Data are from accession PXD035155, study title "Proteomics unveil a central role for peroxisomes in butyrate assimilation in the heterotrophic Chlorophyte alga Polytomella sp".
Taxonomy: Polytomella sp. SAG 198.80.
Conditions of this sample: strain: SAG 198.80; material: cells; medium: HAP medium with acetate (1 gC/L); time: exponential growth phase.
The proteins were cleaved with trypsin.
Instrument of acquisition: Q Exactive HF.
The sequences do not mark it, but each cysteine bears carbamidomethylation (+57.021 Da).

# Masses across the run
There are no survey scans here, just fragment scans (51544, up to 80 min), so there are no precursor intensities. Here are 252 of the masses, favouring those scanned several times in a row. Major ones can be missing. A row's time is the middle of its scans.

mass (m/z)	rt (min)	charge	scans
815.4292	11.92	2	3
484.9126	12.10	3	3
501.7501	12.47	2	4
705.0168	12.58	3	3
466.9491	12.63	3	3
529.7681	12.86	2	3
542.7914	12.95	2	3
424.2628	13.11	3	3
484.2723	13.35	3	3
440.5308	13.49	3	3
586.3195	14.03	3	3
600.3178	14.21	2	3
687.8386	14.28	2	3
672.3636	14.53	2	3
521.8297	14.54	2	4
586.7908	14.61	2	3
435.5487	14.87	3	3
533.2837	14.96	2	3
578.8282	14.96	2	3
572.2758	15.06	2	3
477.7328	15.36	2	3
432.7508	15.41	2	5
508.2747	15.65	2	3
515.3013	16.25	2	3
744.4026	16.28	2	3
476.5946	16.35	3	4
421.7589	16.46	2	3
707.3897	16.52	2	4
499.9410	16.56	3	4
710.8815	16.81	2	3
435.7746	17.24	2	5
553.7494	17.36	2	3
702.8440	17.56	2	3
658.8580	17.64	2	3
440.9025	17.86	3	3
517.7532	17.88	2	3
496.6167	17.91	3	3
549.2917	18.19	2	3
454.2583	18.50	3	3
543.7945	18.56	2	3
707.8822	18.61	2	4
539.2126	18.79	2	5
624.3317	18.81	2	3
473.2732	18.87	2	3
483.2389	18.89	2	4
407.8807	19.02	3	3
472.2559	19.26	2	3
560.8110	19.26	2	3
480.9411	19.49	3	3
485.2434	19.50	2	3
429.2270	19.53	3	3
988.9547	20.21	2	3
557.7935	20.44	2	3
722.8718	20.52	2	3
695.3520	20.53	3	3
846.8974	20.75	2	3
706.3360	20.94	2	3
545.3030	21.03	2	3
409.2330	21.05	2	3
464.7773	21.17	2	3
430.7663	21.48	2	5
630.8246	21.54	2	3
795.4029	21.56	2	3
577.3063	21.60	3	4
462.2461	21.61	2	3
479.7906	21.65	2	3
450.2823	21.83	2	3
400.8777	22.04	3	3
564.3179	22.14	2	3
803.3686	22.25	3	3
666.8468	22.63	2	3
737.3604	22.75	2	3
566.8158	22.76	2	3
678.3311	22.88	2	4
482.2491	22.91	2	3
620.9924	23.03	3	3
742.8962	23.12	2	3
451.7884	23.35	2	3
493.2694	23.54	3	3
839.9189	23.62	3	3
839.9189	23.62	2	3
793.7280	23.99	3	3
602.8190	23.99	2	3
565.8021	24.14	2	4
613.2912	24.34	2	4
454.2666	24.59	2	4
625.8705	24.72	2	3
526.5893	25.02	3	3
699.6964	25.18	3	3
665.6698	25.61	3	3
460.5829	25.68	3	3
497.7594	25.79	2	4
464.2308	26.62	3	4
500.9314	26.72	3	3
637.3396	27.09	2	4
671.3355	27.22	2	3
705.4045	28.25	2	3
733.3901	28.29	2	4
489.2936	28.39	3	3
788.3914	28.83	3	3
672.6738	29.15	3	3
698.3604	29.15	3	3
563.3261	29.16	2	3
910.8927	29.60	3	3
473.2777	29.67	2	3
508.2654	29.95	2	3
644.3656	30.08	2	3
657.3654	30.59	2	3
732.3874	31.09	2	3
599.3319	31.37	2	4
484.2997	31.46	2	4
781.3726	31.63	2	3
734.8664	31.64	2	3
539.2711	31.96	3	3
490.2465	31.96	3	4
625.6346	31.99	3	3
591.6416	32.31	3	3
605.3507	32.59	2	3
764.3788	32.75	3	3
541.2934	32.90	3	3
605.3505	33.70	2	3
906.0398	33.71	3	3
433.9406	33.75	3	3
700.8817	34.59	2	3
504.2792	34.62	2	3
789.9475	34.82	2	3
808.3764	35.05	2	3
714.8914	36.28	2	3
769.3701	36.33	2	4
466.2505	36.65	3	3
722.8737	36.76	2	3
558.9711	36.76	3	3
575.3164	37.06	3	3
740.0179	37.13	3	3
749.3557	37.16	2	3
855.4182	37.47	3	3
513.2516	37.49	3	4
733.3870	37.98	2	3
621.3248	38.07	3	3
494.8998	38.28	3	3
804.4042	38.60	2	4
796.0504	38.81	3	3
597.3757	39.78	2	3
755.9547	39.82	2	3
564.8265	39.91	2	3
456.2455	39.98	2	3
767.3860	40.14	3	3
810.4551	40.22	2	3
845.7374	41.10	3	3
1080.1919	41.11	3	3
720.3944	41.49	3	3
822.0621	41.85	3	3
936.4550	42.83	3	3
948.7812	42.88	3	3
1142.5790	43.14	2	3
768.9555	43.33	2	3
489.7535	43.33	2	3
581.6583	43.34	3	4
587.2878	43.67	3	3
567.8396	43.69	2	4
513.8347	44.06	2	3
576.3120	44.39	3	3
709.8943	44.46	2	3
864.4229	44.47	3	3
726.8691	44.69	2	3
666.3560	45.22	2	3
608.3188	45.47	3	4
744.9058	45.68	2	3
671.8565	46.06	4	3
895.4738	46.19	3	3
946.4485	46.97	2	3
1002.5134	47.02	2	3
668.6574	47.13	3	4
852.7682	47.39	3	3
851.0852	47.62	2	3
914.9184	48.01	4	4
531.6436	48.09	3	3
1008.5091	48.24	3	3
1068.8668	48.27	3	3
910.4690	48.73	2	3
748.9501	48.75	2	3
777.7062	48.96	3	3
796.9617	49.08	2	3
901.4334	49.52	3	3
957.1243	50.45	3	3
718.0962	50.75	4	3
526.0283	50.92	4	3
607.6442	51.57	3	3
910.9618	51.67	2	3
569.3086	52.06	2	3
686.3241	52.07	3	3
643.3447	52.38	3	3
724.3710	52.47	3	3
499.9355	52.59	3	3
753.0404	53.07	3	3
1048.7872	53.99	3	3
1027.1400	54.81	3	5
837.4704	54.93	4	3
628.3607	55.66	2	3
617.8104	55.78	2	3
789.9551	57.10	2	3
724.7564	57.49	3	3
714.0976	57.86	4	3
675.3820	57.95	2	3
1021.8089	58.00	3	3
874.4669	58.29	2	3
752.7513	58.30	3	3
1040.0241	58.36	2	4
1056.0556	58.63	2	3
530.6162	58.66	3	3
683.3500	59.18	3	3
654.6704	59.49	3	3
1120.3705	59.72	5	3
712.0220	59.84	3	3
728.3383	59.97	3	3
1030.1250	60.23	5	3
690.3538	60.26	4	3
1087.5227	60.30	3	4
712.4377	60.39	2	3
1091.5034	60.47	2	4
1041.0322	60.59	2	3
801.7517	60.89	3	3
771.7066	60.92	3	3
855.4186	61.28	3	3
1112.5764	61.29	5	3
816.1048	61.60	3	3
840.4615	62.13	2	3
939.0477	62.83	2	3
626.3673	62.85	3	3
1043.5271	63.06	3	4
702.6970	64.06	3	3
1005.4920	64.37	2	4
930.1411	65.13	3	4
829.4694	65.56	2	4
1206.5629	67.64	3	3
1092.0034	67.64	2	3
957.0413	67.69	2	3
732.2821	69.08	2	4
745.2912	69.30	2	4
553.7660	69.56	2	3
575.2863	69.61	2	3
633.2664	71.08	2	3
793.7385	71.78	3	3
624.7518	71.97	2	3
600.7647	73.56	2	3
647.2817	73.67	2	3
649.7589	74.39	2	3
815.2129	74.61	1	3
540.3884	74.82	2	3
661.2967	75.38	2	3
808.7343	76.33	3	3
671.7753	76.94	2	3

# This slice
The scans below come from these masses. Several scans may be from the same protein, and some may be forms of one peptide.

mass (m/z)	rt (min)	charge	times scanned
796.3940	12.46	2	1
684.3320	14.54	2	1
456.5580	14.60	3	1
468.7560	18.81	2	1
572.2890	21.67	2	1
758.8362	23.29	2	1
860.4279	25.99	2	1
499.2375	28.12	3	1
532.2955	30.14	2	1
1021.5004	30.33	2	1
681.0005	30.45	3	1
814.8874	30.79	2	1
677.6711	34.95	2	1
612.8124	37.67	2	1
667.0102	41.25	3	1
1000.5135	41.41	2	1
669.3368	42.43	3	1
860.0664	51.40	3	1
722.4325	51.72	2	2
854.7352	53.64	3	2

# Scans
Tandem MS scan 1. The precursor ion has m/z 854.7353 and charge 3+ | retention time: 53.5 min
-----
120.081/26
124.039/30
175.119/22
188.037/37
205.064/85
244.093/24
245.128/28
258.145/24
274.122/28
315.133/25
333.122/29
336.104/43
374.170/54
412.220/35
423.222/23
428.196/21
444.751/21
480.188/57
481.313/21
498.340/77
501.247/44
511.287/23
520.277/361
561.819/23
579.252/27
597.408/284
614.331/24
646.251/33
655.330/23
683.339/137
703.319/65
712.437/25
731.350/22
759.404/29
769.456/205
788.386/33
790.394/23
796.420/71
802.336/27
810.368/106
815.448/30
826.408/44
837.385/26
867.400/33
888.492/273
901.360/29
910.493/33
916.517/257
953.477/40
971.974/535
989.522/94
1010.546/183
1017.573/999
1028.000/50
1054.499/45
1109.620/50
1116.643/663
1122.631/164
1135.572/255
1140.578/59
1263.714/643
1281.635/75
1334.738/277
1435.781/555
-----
What it could be:
  GM(+15.99)MYSASGFFDDKVTILYPFEK (0.85)
What each peak is: y4 (520.277), y11-H2O (1334.738), y8 (1010.546), y5 (683.339), b2 (205.064), y6 (796.420), y9 (1109.620), b3 (336.104), y16(2+) (953.477), Imm-F (120.081), y2-H2O (258.145), y3 (423.222)

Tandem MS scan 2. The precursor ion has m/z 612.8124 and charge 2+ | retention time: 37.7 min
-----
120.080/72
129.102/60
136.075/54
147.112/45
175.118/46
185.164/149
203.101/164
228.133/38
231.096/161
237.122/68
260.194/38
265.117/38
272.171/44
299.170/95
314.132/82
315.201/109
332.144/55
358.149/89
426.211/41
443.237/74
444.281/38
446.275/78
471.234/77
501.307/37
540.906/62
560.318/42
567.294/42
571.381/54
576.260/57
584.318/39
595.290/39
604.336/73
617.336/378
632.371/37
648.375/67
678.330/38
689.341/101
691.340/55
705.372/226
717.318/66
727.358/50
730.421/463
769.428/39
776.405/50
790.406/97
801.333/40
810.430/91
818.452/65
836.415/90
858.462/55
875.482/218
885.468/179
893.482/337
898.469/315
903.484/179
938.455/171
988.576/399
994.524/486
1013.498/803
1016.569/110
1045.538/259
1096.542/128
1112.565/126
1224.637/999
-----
What it could be:
  TETYIGNWLK (0.99)
What each peak is: y8 (994.524), y6 (730.421), y5 (617.336), y7 (893.482), a2 (203.101), b2 (231.096), int GNW (358.149), b3-H2O (314.132), y3 (446.275), int IGNW (471.234), y1-H2O (129.102), b3 (332.144), Imm-Y (136.075), y1 (147.112), y4 (560.318), y2 (260.194)

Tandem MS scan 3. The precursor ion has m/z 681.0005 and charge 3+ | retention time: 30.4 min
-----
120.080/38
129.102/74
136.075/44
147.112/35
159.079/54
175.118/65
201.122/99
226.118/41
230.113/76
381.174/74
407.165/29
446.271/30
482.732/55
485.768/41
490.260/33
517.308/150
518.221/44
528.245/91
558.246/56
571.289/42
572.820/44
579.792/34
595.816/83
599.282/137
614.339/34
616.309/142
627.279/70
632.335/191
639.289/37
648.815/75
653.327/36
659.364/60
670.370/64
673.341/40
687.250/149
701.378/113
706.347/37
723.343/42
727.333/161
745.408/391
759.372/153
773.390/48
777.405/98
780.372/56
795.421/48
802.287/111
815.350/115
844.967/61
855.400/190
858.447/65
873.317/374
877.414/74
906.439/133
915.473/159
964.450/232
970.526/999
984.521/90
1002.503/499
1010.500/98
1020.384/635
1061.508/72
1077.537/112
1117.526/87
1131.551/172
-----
What it could be:
  TDPPADFAQQPQLDAASIR (0.90)
What each peak is: y9 (970.526), y6 (632.335), y5 (517.308), int PPADFA (599.282), b8 (815.350), int PPADF (528.245), int AAS (230.113), int DPPA (381.174), y1 (175.118), y9(2+) (485.768), Imm-F (120.080), y4 (446.271)

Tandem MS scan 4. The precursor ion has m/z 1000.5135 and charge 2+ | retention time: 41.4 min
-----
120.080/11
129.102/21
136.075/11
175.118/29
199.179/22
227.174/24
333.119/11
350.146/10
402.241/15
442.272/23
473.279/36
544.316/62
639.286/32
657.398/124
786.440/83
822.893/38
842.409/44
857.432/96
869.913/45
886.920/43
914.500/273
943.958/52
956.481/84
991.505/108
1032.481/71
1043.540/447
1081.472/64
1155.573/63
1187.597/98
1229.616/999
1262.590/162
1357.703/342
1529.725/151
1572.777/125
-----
What it could be:
  LLENGDKWEQEIAANLR via the M+1 peak (0.80)
  LLEN(+0.98)GDKWEQEIAANLR (0.20)
The 1 Da shift has two readings: isotope or deamidation.
What each peak is, assuming the first: y10 (1229.616), y9 (1043.540), y11 (1357.703), y8 (914.500), y6 (657.398), precursor-NH3(2+) (991.505), b8 (956.481), y7 (786.440), y5 (544.316), y15(2+) (886.920), y4 (473.279), y1 (175.118), b2 (227.174), a2 (199.179), y3 (402.241)

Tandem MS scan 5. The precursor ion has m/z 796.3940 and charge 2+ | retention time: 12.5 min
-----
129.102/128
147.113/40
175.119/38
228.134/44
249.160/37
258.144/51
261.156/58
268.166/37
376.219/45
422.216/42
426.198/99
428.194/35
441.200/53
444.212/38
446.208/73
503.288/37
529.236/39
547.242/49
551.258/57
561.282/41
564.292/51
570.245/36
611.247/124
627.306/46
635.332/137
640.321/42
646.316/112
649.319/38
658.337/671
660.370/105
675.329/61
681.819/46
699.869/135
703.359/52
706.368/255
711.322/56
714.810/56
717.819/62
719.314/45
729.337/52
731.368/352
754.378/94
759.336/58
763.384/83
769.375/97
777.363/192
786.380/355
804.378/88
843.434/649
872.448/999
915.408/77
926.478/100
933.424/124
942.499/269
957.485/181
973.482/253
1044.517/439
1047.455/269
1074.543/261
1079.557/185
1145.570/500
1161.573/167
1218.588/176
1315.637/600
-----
What it could be:
  YLPGSTTPDVEEKR (0.99)
What each peak is: y7 (872.448), y12(2+) (658.337), y12 (1315.637), y9 (1074.543), y13-NH3(2+) (706.368), y8 (973.482), y11 (1218.588), y10 (1161.573), y5 (660.370), int PDVE (441.200), y12-H2O(2+) (649.319), y1 (175.119), int PGSTT (444.212), a2 (249.160), int LPG (268.166), int PDVEE (570.245)

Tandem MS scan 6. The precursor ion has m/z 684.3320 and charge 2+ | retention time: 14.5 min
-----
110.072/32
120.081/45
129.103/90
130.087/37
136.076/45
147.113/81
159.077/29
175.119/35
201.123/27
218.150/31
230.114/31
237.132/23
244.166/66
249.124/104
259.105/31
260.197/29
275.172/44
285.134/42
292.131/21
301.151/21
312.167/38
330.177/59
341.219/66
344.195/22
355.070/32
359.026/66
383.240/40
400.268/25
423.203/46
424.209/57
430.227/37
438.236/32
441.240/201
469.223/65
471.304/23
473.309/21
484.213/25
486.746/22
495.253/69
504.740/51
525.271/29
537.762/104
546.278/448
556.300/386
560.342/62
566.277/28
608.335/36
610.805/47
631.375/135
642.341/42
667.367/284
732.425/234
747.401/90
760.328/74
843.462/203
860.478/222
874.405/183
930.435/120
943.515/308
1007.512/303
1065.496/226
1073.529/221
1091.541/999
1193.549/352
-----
What it could be:
  FEPDRDLGYGAK (0.99)
What each peak is: y10 (1091.541), y10(2+) (546.278), y10-H2O (1073.529), b8 (930.435), a2 (249.124), y10-NH3(2+) (537.762), y1-H2O (129.103), y1 (147.113), b6 (760.328), y5 (495.253), y11(2+) (610.805), Imm-F (120.081), Imm-Y (136.076), y3 (275.172), y1-NH3 (130.087), y6 (608.335), y4 (438.236), b2-H2O (259.105), y2 (218.150), y2-NH3 (201.123), int PDRD (484.213), int YGA (292.131)

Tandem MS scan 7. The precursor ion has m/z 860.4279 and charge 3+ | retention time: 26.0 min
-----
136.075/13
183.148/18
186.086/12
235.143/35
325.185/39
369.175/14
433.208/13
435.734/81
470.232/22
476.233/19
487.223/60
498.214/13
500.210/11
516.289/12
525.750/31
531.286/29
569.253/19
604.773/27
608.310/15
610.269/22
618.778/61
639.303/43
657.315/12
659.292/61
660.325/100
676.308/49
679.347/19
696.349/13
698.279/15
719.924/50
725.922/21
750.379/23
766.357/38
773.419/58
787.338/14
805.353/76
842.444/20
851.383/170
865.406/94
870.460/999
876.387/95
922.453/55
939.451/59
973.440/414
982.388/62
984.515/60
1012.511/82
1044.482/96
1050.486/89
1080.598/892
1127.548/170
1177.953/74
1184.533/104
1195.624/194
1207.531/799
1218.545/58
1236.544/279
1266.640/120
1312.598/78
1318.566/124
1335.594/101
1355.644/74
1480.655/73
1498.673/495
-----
What it could be:
  YVPRPGAEAADGQADPIPLEEQVR via the M+1 peak (0.85)
What each peak is: b8 (870.460), y9 (1080.598), b15 (1498.673), y10 (1195.624), b11 (1127.548), y11 (1266.640), y5 (660.325), b10 (1012.511), b8(2+) (435.734), b13 (1312.598), b15-H2O (1480.655), a10 (984.515), y6 (773.419), a2 (235.143), y4 (531.286), a8 (842.444), int PRPGAE (608.310), int PLEEQV (696.349), Imm-Y (136.075), int GQ (186.086), b4 (516.289)

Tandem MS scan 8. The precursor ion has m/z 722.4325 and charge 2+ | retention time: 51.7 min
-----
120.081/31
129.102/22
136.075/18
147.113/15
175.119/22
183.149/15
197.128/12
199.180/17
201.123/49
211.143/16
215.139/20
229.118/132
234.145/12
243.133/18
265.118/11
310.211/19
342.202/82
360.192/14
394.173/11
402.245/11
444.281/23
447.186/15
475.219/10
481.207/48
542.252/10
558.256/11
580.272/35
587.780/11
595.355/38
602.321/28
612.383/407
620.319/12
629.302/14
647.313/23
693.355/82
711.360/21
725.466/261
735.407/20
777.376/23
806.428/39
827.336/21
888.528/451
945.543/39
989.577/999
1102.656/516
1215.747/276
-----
What it could be:
  VELLTYLPIVQR (0.99)
What each peak is: y8 (989.577), y9 (1102.656), y7 (888.528), y5 (612.383), y10 (1215.747), y6 (725.466), b2 (229.118), b3 (342.202), a2 (201.123), y5-NH3 (595.355), y1 (175.119), int LT (215.139), int PIV (310.211), int EL (243.133), Imm-Y (136.075), int LP (211.143), int LP-CO (183.149), int LT-H2O (197.128), int TY (265.118), y3 (402.245)

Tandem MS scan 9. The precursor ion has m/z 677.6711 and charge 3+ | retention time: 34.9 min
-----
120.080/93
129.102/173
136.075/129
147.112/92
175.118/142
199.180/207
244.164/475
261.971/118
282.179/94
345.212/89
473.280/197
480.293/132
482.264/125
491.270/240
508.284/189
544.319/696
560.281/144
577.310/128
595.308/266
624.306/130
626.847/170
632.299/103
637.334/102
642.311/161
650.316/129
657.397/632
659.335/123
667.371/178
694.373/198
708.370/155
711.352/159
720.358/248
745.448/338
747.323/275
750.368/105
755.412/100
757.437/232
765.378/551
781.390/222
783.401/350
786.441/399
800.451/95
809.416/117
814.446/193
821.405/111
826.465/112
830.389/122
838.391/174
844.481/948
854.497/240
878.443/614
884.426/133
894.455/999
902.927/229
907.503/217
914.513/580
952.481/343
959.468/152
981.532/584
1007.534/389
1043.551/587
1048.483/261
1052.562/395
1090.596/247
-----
What it could be:
  LLENGDKW(+31.99)EQEIAANLR (0.85)
What each peak is: y5 (544.319), y6 (657.397), y9 (1043.551), y8 (914.513), y7 (786.441), y15(2+) (902.927), y13(2+) (781.390), a2 (199.180), y4 (473.280), y14(2+) (838.391), b6 (642.311), y16(2+) (959.468), y1 (175.118), b6-H2O (624.306)

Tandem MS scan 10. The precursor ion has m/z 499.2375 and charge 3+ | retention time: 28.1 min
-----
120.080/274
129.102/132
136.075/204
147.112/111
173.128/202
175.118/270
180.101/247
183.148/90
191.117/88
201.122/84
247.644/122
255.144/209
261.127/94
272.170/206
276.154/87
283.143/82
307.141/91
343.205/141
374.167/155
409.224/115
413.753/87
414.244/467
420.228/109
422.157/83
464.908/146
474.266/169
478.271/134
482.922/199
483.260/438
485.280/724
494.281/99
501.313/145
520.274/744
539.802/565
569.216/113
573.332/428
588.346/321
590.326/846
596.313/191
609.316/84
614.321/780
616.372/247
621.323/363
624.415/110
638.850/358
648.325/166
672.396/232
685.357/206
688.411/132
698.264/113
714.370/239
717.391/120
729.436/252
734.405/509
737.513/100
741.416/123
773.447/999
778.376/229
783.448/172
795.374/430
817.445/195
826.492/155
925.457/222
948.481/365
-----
What it could be:
  FYEEELAEAAAPR (0.99)
What each peak is: y6 (614.321), y5 (485.280), y4 (414.244), Imm-F (120.080), y1 (175.118), y2-NH3 (255.144), y7 (685.357), y2 (272.170), Imm-Y (136.075), y6-H2O (596.313), y3 (343.205), b4 (569.216), b5 (698.264), a2 (283.143)

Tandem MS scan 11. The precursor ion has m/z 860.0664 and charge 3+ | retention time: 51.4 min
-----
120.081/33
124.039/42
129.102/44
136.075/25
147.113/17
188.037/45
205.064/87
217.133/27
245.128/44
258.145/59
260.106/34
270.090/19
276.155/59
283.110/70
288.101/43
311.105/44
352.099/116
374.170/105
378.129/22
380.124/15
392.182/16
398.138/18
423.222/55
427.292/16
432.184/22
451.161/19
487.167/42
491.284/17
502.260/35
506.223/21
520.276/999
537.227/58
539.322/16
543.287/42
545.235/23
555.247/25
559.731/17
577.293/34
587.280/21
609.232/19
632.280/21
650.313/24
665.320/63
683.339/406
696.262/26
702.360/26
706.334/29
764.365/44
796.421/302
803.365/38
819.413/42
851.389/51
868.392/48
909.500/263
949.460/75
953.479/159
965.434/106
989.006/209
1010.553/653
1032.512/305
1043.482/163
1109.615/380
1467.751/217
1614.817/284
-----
Compared with scan 1, this peptide measures about 15.99 Da heavier. Shared peaks include scan 1's b2, y3, y4, y5, y6, y8, y9 and y16(2+). Moved by the same mass: scan 1's b3 to 352.099.
What it could be:
  GM(+15.99)M(+15.99)YSASGFFDDKVTILYPFEK (0.99)
What each peak is: y4 (520.276), y8 (1010.553), y5 (683.339), y9 (1109.615), y18(2+) (1032.512), y6 (796.421), y13 (1614.817), y7 (909.500), y12 (1467.751), y17(2+) (989.006), y16(2+) (953.479), b3 (352.099), int PFE (374.170), b2 (205.064), int M(+15.99)Y-CO (283.110), y5-H2O (665.320), y2 (276.155), y2-H2O (258.145), y3 (423.222), int M(+15.99)Y (311.105), y1-H2O (129.102), int PF (245.128), b3-CH4SO (288.101), y4-H2O (502.260), Imm-F (120.081), int PF-CO (217.133), b7-CH4SO (696.262), Imm-Y (136.075), int FDD (378.129), int FDDK (506.223), b6-CH4SO (609.232), b4-CH4SO (451.161), int M(+15.99)YS (398.138), y1 (147.113), int TILY (491.284), int VTIL (427.292), int M(+15.99)YS-H2O (380.124)

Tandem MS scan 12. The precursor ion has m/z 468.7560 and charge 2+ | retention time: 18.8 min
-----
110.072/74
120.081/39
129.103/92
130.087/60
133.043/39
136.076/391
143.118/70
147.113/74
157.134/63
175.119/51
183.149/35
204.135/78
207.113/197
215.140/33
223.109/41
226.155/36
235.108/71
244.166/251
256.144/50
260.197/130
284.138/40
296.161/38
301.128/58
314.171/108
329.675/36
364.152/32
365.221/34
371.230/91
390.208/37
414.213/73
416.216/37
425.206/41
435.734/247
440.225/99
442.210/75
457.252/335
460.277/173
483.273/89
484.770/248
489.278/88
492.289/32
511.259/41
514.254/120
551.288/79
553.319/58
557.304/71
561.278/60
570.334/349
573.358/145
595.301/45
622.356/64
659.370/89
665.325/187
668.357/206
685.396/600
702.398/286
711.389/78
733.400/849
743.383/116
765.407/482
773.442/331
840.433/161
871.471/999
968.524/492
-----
What it could be:
  YAEIAELK (0.99)
What each peak is: Imm-Y (136.076), y7 (773.442), y6 (702.398), a2 (207.113), y4 (460.277), y5 (573.358), y2 (260.197), int AEI (314.171), y1-H2O (129.103), y3-H2O (371.230), y1 (147.113), b2 (235.108), y1-NH3 (130.087), int AEI-H2O (296.161), b3 (364.152)

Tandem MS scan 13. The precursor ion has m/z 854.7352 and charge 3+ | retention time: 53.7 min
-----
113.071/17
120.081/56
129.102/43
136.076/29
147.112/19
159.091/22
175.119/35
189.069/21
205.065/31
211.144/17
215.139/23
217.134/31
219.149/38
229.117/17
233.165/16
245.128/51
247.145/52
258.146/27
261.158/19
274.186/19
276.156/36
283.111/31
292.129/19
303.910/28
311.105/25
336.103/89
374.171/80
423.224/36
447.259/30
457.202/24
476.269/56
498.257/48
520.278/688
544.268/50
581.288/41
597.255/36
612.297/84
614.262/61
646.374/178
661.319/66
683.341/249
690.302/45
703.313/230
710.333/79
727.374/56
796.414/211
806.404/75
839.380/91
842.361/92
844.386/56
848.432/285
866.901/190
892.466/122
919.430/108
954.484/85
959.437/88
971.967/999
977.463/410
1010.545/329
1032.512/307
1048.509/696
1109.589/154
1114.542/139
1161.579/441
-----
Same precursor as scan 1 and at about the same time. A modification may sit on another residue here, which would move the fragments between the two sites. Shared peaks include scan 1's b3, y3, y4, y5, y6 and y8.
What it could be:
  GMM(+15.99)YSASGFFDDKVTILYPFEK (0.60)
  GM(+15.99)MYSASGFFDDKVTILYPFEK (0.30)
Same sequence; the site is what is uncertain.
What each peak is, assuming the first: y4 (520.278), y8 (1010.545), y18(2+) (1032.512), y5 (683.341), y6 (796.414), y7-NH3 (892.466), b3 (336.103), int PFE (374.171), Imm-F (120.081), y1-H2O (129.102), y2 (276.156), y3 (423.224), Imm-Y (136.076), y2-H2O (258.146), b2 (189.069), int SGF (292.129), y1 (147.112)

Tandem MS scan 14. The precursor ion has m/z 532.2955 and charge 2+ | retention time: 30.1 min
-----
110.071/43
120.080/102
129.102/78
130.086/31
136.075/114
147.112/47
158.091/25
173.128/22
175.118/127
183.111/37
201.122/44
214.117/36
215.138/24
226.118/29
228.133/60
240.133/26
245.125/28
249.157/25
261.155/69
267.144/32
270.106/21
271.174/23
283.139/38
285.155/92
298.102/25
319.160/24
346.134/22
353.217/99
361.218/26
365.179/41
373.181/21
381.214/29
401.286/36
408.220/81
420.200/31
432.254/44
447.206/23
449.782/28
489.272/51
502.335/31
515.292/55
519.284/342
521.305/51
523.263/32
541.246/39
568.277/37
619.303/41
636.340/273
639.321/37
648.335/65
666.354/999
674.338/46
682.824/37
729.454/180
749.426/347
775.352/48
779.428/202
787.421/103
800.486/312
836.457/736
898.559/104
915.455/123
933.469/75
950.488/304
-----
What it could be:
  LNGLFSAVSR (0.99)
What each peak is: y6 (666.354), y8 (836.457), y5 (519.284), y7 (779.428), y1 (175.118), Imm-F (120.080), b3 (285.155), y9-NH3 (933.469), y6-H2O (648.335), b2 (228.133), y4 (432.254), b3-H2O (267.144), b4-NH3 (381.214), y2-NH3 (245.125), y3 (361.218), y1-NH3 (158.091)

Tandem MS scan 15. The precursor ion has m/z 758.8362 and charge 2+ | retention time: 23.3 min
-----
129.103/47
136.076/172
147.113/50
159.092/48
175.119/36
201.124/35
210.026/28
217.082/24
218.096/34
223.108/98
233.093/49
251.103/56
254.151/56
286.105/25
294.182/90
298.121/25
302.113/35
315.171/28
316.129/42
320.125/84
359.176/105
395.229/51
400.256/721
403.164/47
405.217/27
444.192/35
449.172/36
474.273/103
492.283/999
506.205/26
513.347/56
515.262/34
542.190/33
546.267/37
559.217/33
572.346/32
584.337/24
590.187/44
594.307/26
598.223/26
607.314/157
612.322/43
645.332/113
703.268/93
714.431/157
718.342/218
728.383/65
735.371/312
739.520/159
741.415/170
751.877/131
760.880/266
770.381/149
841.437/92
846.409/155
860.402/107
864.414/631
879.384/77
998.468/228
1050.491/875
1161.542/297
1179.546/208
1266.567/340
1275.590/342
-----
What it could be:
  YSSEWEQDPTFK (0.99)
What each peak is: y4 (492.283), y8 (1050.491), y7 (864.414), y10 (1266.567), y6 (735.371), y6-NH3 (718.342), Imm-Y (136.076), y5 (607.314), y7-H2O (846.409), y4-H2O (474.273), a2 (223.108), y2 (294.182), b3-H2O (320.125), b2 (251.103), y3 (395.229), y1 (147.113), b2-H2O (233.093), Imm-W (159.092), int SEW (403.164), y1-H2O (129.103), int EW (316.129), b4-H2O (449.172), int WEQ (444.192), int WEQD (559.217), int EW-H2O (298.121), int SE (217.082)

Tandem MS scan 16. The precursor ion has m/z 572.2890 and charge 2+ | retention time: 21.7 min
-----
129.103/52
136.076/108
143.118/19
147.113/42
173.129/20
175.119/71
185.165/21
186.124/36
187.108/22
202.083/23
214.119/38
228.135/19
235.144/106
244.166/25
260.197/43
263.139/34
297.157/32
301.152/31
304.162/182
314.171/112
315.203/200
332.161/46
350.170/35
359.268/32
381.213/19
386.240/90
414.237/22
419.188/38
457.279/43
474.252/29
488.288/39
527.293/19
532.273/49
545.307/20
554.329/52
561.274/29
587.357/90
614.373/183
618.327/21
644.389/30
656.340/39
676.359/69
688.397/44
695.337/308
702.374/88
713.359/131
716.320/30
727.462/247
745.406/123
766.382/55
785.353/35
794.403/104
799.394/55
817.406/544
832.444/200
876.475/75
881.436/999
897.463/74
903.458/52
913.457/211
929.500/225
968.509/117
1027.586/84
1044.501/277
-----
What it could be:
  VYSVYLDER (0.99)
What each peak is: y7 (881.436), y5 (695.337), y8 (1044.501), y2 (304.162), Imm-Y (136.076), a2 (235.144), y6 (794.403), y1 (175.119), y4 (532.273), b3-H2O (332.161), y3 (419.188), b3 (350.170), b2 (263.139)

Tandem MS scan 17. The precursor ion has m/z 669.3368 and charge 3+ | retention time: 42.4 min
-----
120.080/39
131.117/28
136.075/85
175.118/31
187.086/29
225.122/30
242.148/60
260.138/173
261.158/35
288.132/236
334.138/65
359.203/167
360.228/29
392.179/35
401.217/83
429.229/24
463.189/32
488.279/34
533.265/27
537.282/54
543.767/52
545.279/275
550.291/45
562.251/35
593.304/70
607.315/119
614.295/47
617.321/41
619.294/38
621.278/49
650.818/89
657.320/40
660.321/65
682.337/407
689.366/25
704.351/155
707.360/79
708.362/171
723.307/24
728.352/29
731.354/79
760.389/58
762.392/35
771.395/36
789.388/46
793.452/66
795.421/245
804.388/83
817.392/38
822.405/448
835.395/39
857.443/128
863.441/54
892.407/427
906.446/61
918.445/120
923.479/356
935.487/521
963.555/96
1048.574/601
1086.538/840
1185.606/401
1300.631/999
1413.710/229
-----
What it could be:
  LQTSYIDVYQIHWPSR (0.99)
What each peak is: y10 (1300.631), y8 (1086.538), y5 (682.337), y9 (1185.606), y7 (923.479), y4 (545.279), y6 (795.421), y11 (1413.710), y3 (359.203), y10(2+) (650.818), Imm-Y (136.075), y11(2+) (707.360), y9(2+) (593.304), y7-NH3 (906.446), b2 (242.148), y8(2+) (543.767), int YID (392.179), y1 (175.118), b2-NH3 (225.122)

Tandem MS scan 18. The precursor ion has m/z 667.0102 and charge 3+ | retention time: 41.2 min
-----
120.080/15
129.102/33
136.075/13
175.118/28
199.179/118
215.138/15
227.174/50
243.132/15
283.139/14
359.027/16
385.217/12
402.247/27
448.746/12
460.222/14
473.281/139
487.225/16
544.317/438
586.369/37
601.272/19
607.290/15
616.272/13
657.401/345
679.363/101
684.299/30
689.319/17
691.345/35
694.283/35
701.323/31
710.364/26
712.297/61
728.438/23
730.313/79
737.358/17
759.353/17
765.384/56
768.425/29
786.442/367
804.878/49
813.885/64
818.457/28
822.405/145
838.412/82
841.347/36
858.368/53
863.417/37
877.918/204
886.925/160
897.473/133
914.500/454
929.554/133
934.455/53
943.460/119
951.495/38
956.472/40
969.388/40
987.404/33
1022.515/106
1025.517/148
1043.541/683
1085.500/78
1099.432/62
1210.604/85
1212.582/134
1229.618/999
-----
Compared with scan 9, the neutral mass is about 31.98 Da lighter. Shared peaks include that scan's y1, y4, y5, y6, y7, y8 and y9. Moved by the same mass, divided by the ion's charge: scan 9's y13(2+) to 765.384, y14(2+) to 822.405, y15(2+) to 886.925, y16(2+) to 943.460.
What it could be:
  LLENGDKWEQEIAANLR (0.99)
What each peak is: y10 (1229.618), y9 (1043.541), y8 (914.500), y5 (544.317), y7 (786.442), y6 (657.401), y15-H2O(2+) (877.918), y15(2+) (886.925), y14(2+) (822.405), y4 (473.281), y10-NH3 (1212.582), y8-NH3 (897.473), y16(2+) (943.460), a2 (199.179), y11(2+) (679.363), y14-NH3(2+) (813.885), y13(2+) (765.384), y16-H2O(2+) (934.455), b2 (227.174), b8 (956.472), y7-H2O (768.425), y1 (175.118), y3 (402.247), int GDKW (487.225), int LE (243.132), b10(2+) (607.290), int LE-CO (215.138), y8-H2O(2+) (448.746), y3-NH3 (385.217)

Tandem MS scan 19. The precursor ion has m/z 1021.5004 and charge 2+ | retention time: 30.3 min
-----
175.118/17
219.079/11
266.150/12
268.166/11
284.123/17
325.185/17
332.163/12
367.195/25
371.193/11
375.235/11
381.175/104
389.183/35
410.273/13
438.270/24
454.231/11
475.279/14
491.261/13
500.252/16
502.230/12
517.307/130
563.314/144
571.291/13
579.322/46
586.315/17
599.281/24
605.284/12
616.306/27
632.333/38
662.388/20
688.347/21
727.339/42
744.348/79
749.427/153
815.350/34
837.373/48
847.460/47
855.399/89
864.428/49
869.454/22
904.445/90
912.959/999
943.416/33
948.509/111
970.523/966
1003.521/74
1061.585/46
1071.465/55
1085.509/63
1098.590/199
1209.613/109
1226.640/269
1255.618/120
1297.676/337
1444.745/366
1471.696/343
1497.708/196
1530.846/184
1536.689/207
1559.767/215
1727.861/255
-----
What it could be:
  TDPPADFAQQPQLDAASIR via the M+1 peak (0.99)
What each peak is: y17(2+) (912.959), y9 (970.523), y13 (1444.745), y12 (1297.676), y11 (1226.640), y16 (1727.861), y14 (1559.767), y10 (1098.590), y5 (517.307), y11-NH3 (1209.613), int DPPA (381.175), y17-NH3(2+) (904.445), b10 (1071.465), y16(2+) (864.428), y6 (632.333), b8 (815.350), b9 (943.416), int PPADFA (599.281), y1 (175.118), int PAD (284.123), int PPA (266.150), int PADFA (502.230), int LDAA (371.193), y3 (375.235)

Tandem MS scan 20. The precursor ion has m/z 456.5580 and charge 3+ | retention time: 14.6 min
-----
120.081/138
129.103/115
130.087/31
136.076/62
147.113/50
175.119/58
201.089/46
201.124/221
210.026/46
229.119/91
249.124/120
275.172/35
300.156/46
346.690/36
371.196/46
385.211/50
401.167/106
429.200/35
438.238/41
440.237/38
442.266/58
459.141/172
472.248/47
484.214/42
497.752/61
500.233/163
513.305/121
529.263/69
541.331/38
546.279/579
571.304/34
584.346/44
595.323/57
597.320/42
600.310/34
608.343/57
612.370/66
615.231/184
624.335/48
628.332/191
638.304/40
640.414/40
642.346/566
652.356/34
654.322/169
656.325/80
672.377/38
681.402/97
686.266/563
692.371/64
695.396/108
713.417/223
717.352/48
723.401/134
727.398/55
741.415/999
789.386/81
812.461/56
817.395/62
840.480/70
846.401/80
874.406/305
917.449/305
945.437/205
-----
Same neutral mass as scan 6, at another charge and at about the same time. The peaks in common include scan 6's y1, y3, y4, y6 and y10(2+).
What it could be:
  FEPDRDLGYGAK (0.99)
What each peak is: y10(2+) (546.279), y2-NH3 (201.124), Imm-F (120.081), a2 (249.124), y1-H2O (129.103), Imm-Y (136.076), y9(2+) (497.752), y6 (608.343), y1 (147.113), y4 (438.238), y8(2+) (440.237), y3 (275.172), y1-NH3 (130.087)

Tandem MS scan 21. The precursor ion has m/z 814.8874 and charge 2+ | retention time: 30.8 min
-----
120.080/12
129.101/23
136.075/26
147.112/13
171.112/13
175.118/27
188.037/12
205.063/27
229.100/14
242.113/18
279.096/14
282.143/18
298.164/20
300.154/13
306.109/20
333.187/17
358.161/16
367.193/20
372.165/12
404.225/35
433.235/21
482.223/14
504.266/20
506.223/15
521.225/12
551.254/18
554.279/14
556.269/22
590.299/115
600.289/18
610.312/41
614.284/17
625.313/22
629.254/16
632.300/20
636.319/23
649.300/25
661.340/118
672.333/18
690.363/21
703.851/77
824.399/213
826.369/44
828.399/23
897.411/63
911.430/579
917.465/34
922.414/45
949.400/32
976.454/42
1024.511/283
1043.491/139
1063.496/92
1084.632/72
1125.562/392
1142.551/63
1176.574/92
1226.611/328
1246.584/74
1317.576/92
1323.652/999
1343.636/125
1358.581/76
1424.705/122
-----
What it could be:
  GM(+15.99)TPTTLSYAWAASR (0.99)
What each peak is: y12 (1323.652), y8 (911.430), y10 (1125.562), y11 (1226.611), y9 (1024.511), y7 (824.399), y13 (1424.705), y6 (661.340), y5 (590.299), y13-H2O(2+) (703.851), y4 (404.225), y1 (175.118), b2 (205.063), Imm-Y (136.075), b3 (306.109), b3-CH4SO (242.113), int TPT-H2O (282.143), y3 (333.187), y10-H2O(2+) (554.279), int TPT (300.154)

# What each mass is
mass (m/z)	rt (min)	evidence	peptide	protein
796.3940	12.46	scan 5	YLPGSTTPDVEEKR	NADP-dependent oxidoreductase domain-containing protein (A0A7S0V932)
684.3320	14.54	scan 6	FEPDRDLGYGAK	ENTH domain-containing protein (A0A7S0UXI3)
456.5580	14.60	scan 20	FEPDRDLGYGAK	ENTH domain-containing protein (A0A7S0UXI3)
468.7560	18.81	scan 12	YAEIAELK	NADP-dependent oxidoreductase domain-containing protein (A0A7S0V932)
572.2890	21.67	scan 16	VYSVYLDER	ENTH domain-containing protein (A0A7S0UXI3)
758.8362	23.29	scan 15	YSSEWEQDPTFK	4Fe-4S ferredoxin-type domain-containing protein (A0A7S0UQ60)
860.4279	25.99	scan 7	YVPRPGAEAADGQADPIPLEEQVR via the M+1 peak	NADP-dependent oxidoreductase domain-containing protein (A0A7S0V932)
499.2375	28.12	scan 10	FYEEELAEAAAPR	NADP-dependent oxidoreductase domain-containing protein (A0A7S0V932)
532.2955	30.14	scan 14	LNGLFSAVSR	ENTH domain-containing protein (A0A7S0UXI3)
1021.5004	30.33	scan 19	TDPPADFAQQPQLDAASIR via the M+1 peak	NADP-dependent oxidoreductase domain-containing protein (A0A7S0V932)
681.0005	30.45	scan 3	TDPPADFAQQPQLDAASIR	NADP-dependent oxidoreductase domain-containing protein (A0A7S0V932)
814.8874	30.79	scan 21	GM(+15.99)TPTTLSYAWAASR	NADP-dependent oxidoreductase domain-containing protein (A0A7S0V932)
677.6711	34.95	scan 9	LLENGDKW(+31.99)EQEIAANLR	4Fe-4S ferredoxin-type domain-containing protein (A0A7S0UQ60)
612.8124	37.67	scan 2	TETYIGNWLK	NADP-dependent oxidoreductase domain-containing protein (A0A7S0V932)
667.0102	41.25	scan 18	LLENGDKWEQEIAANLR	4Fe-4S ferredoxin-type domain-containing protein (A0A7S0UQ60)
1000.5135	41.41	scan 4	LLENGDKWEQEIAANLR via the M+1 peak (uncertain)	4Fe-4S ferredoxin-type domain-containing protein (A0A7S0UQ60)
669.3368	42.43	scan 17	LQTSYIDVYQIHWPSR	NADP-dependent oxidoreductase domain-containing protein (A0A7S0V932)
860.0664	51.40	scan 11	GM(+15.99)M(+15.99)YSASGFFDDKVTILYPFEK	4Fe-4S ferredoxin-type domain-containing protein (A0A7S0UQ60)
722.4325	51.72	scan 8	VELLTYLPIVQR	ENTH domain-containing protein (A0A7S0UXI3)
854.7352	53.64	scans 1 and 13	GM(+15.99)MYSASGFFDDKVTILYPFEK	4Fe-4S ferredoxin-type domain-containing protein (A0A7S0UQ60)

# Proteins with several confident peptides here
- Scans 1, 4, 9, 11, 13, 15 and 18: 3 peptides of 4Fe-4S ferredoxin-type domain-containing protein (PPAR00522_LOCUS357, A0A7S0UQ60, Polytomella parva). These scans cover residues 50-61, 86-107 and 207-223 of its 229 residues.
- Scans 2, 3, 5, 7, 10, 12, 17, 19 and 21: 8 peptides of NADP-dependent oxidoreductase domain-containing protein (PPAR00522_LOCUS13246, A0A7S0V932, Polytomella parva). These scans cover residues 65-74, 106-124, 134-149, 159-182, 234-246, 267-280 and 305-327 of its 376 residues.
- Scans 6, 8, 14, 16 and 20: 4 peptides of ENTH domain-containing protein (PPAR00522_LOCUS11128, A0A7S0UXI3, Polytomella parva). These scans cover residues 145-153, 162-173, 187-198 and 272-281 of its 424 residues.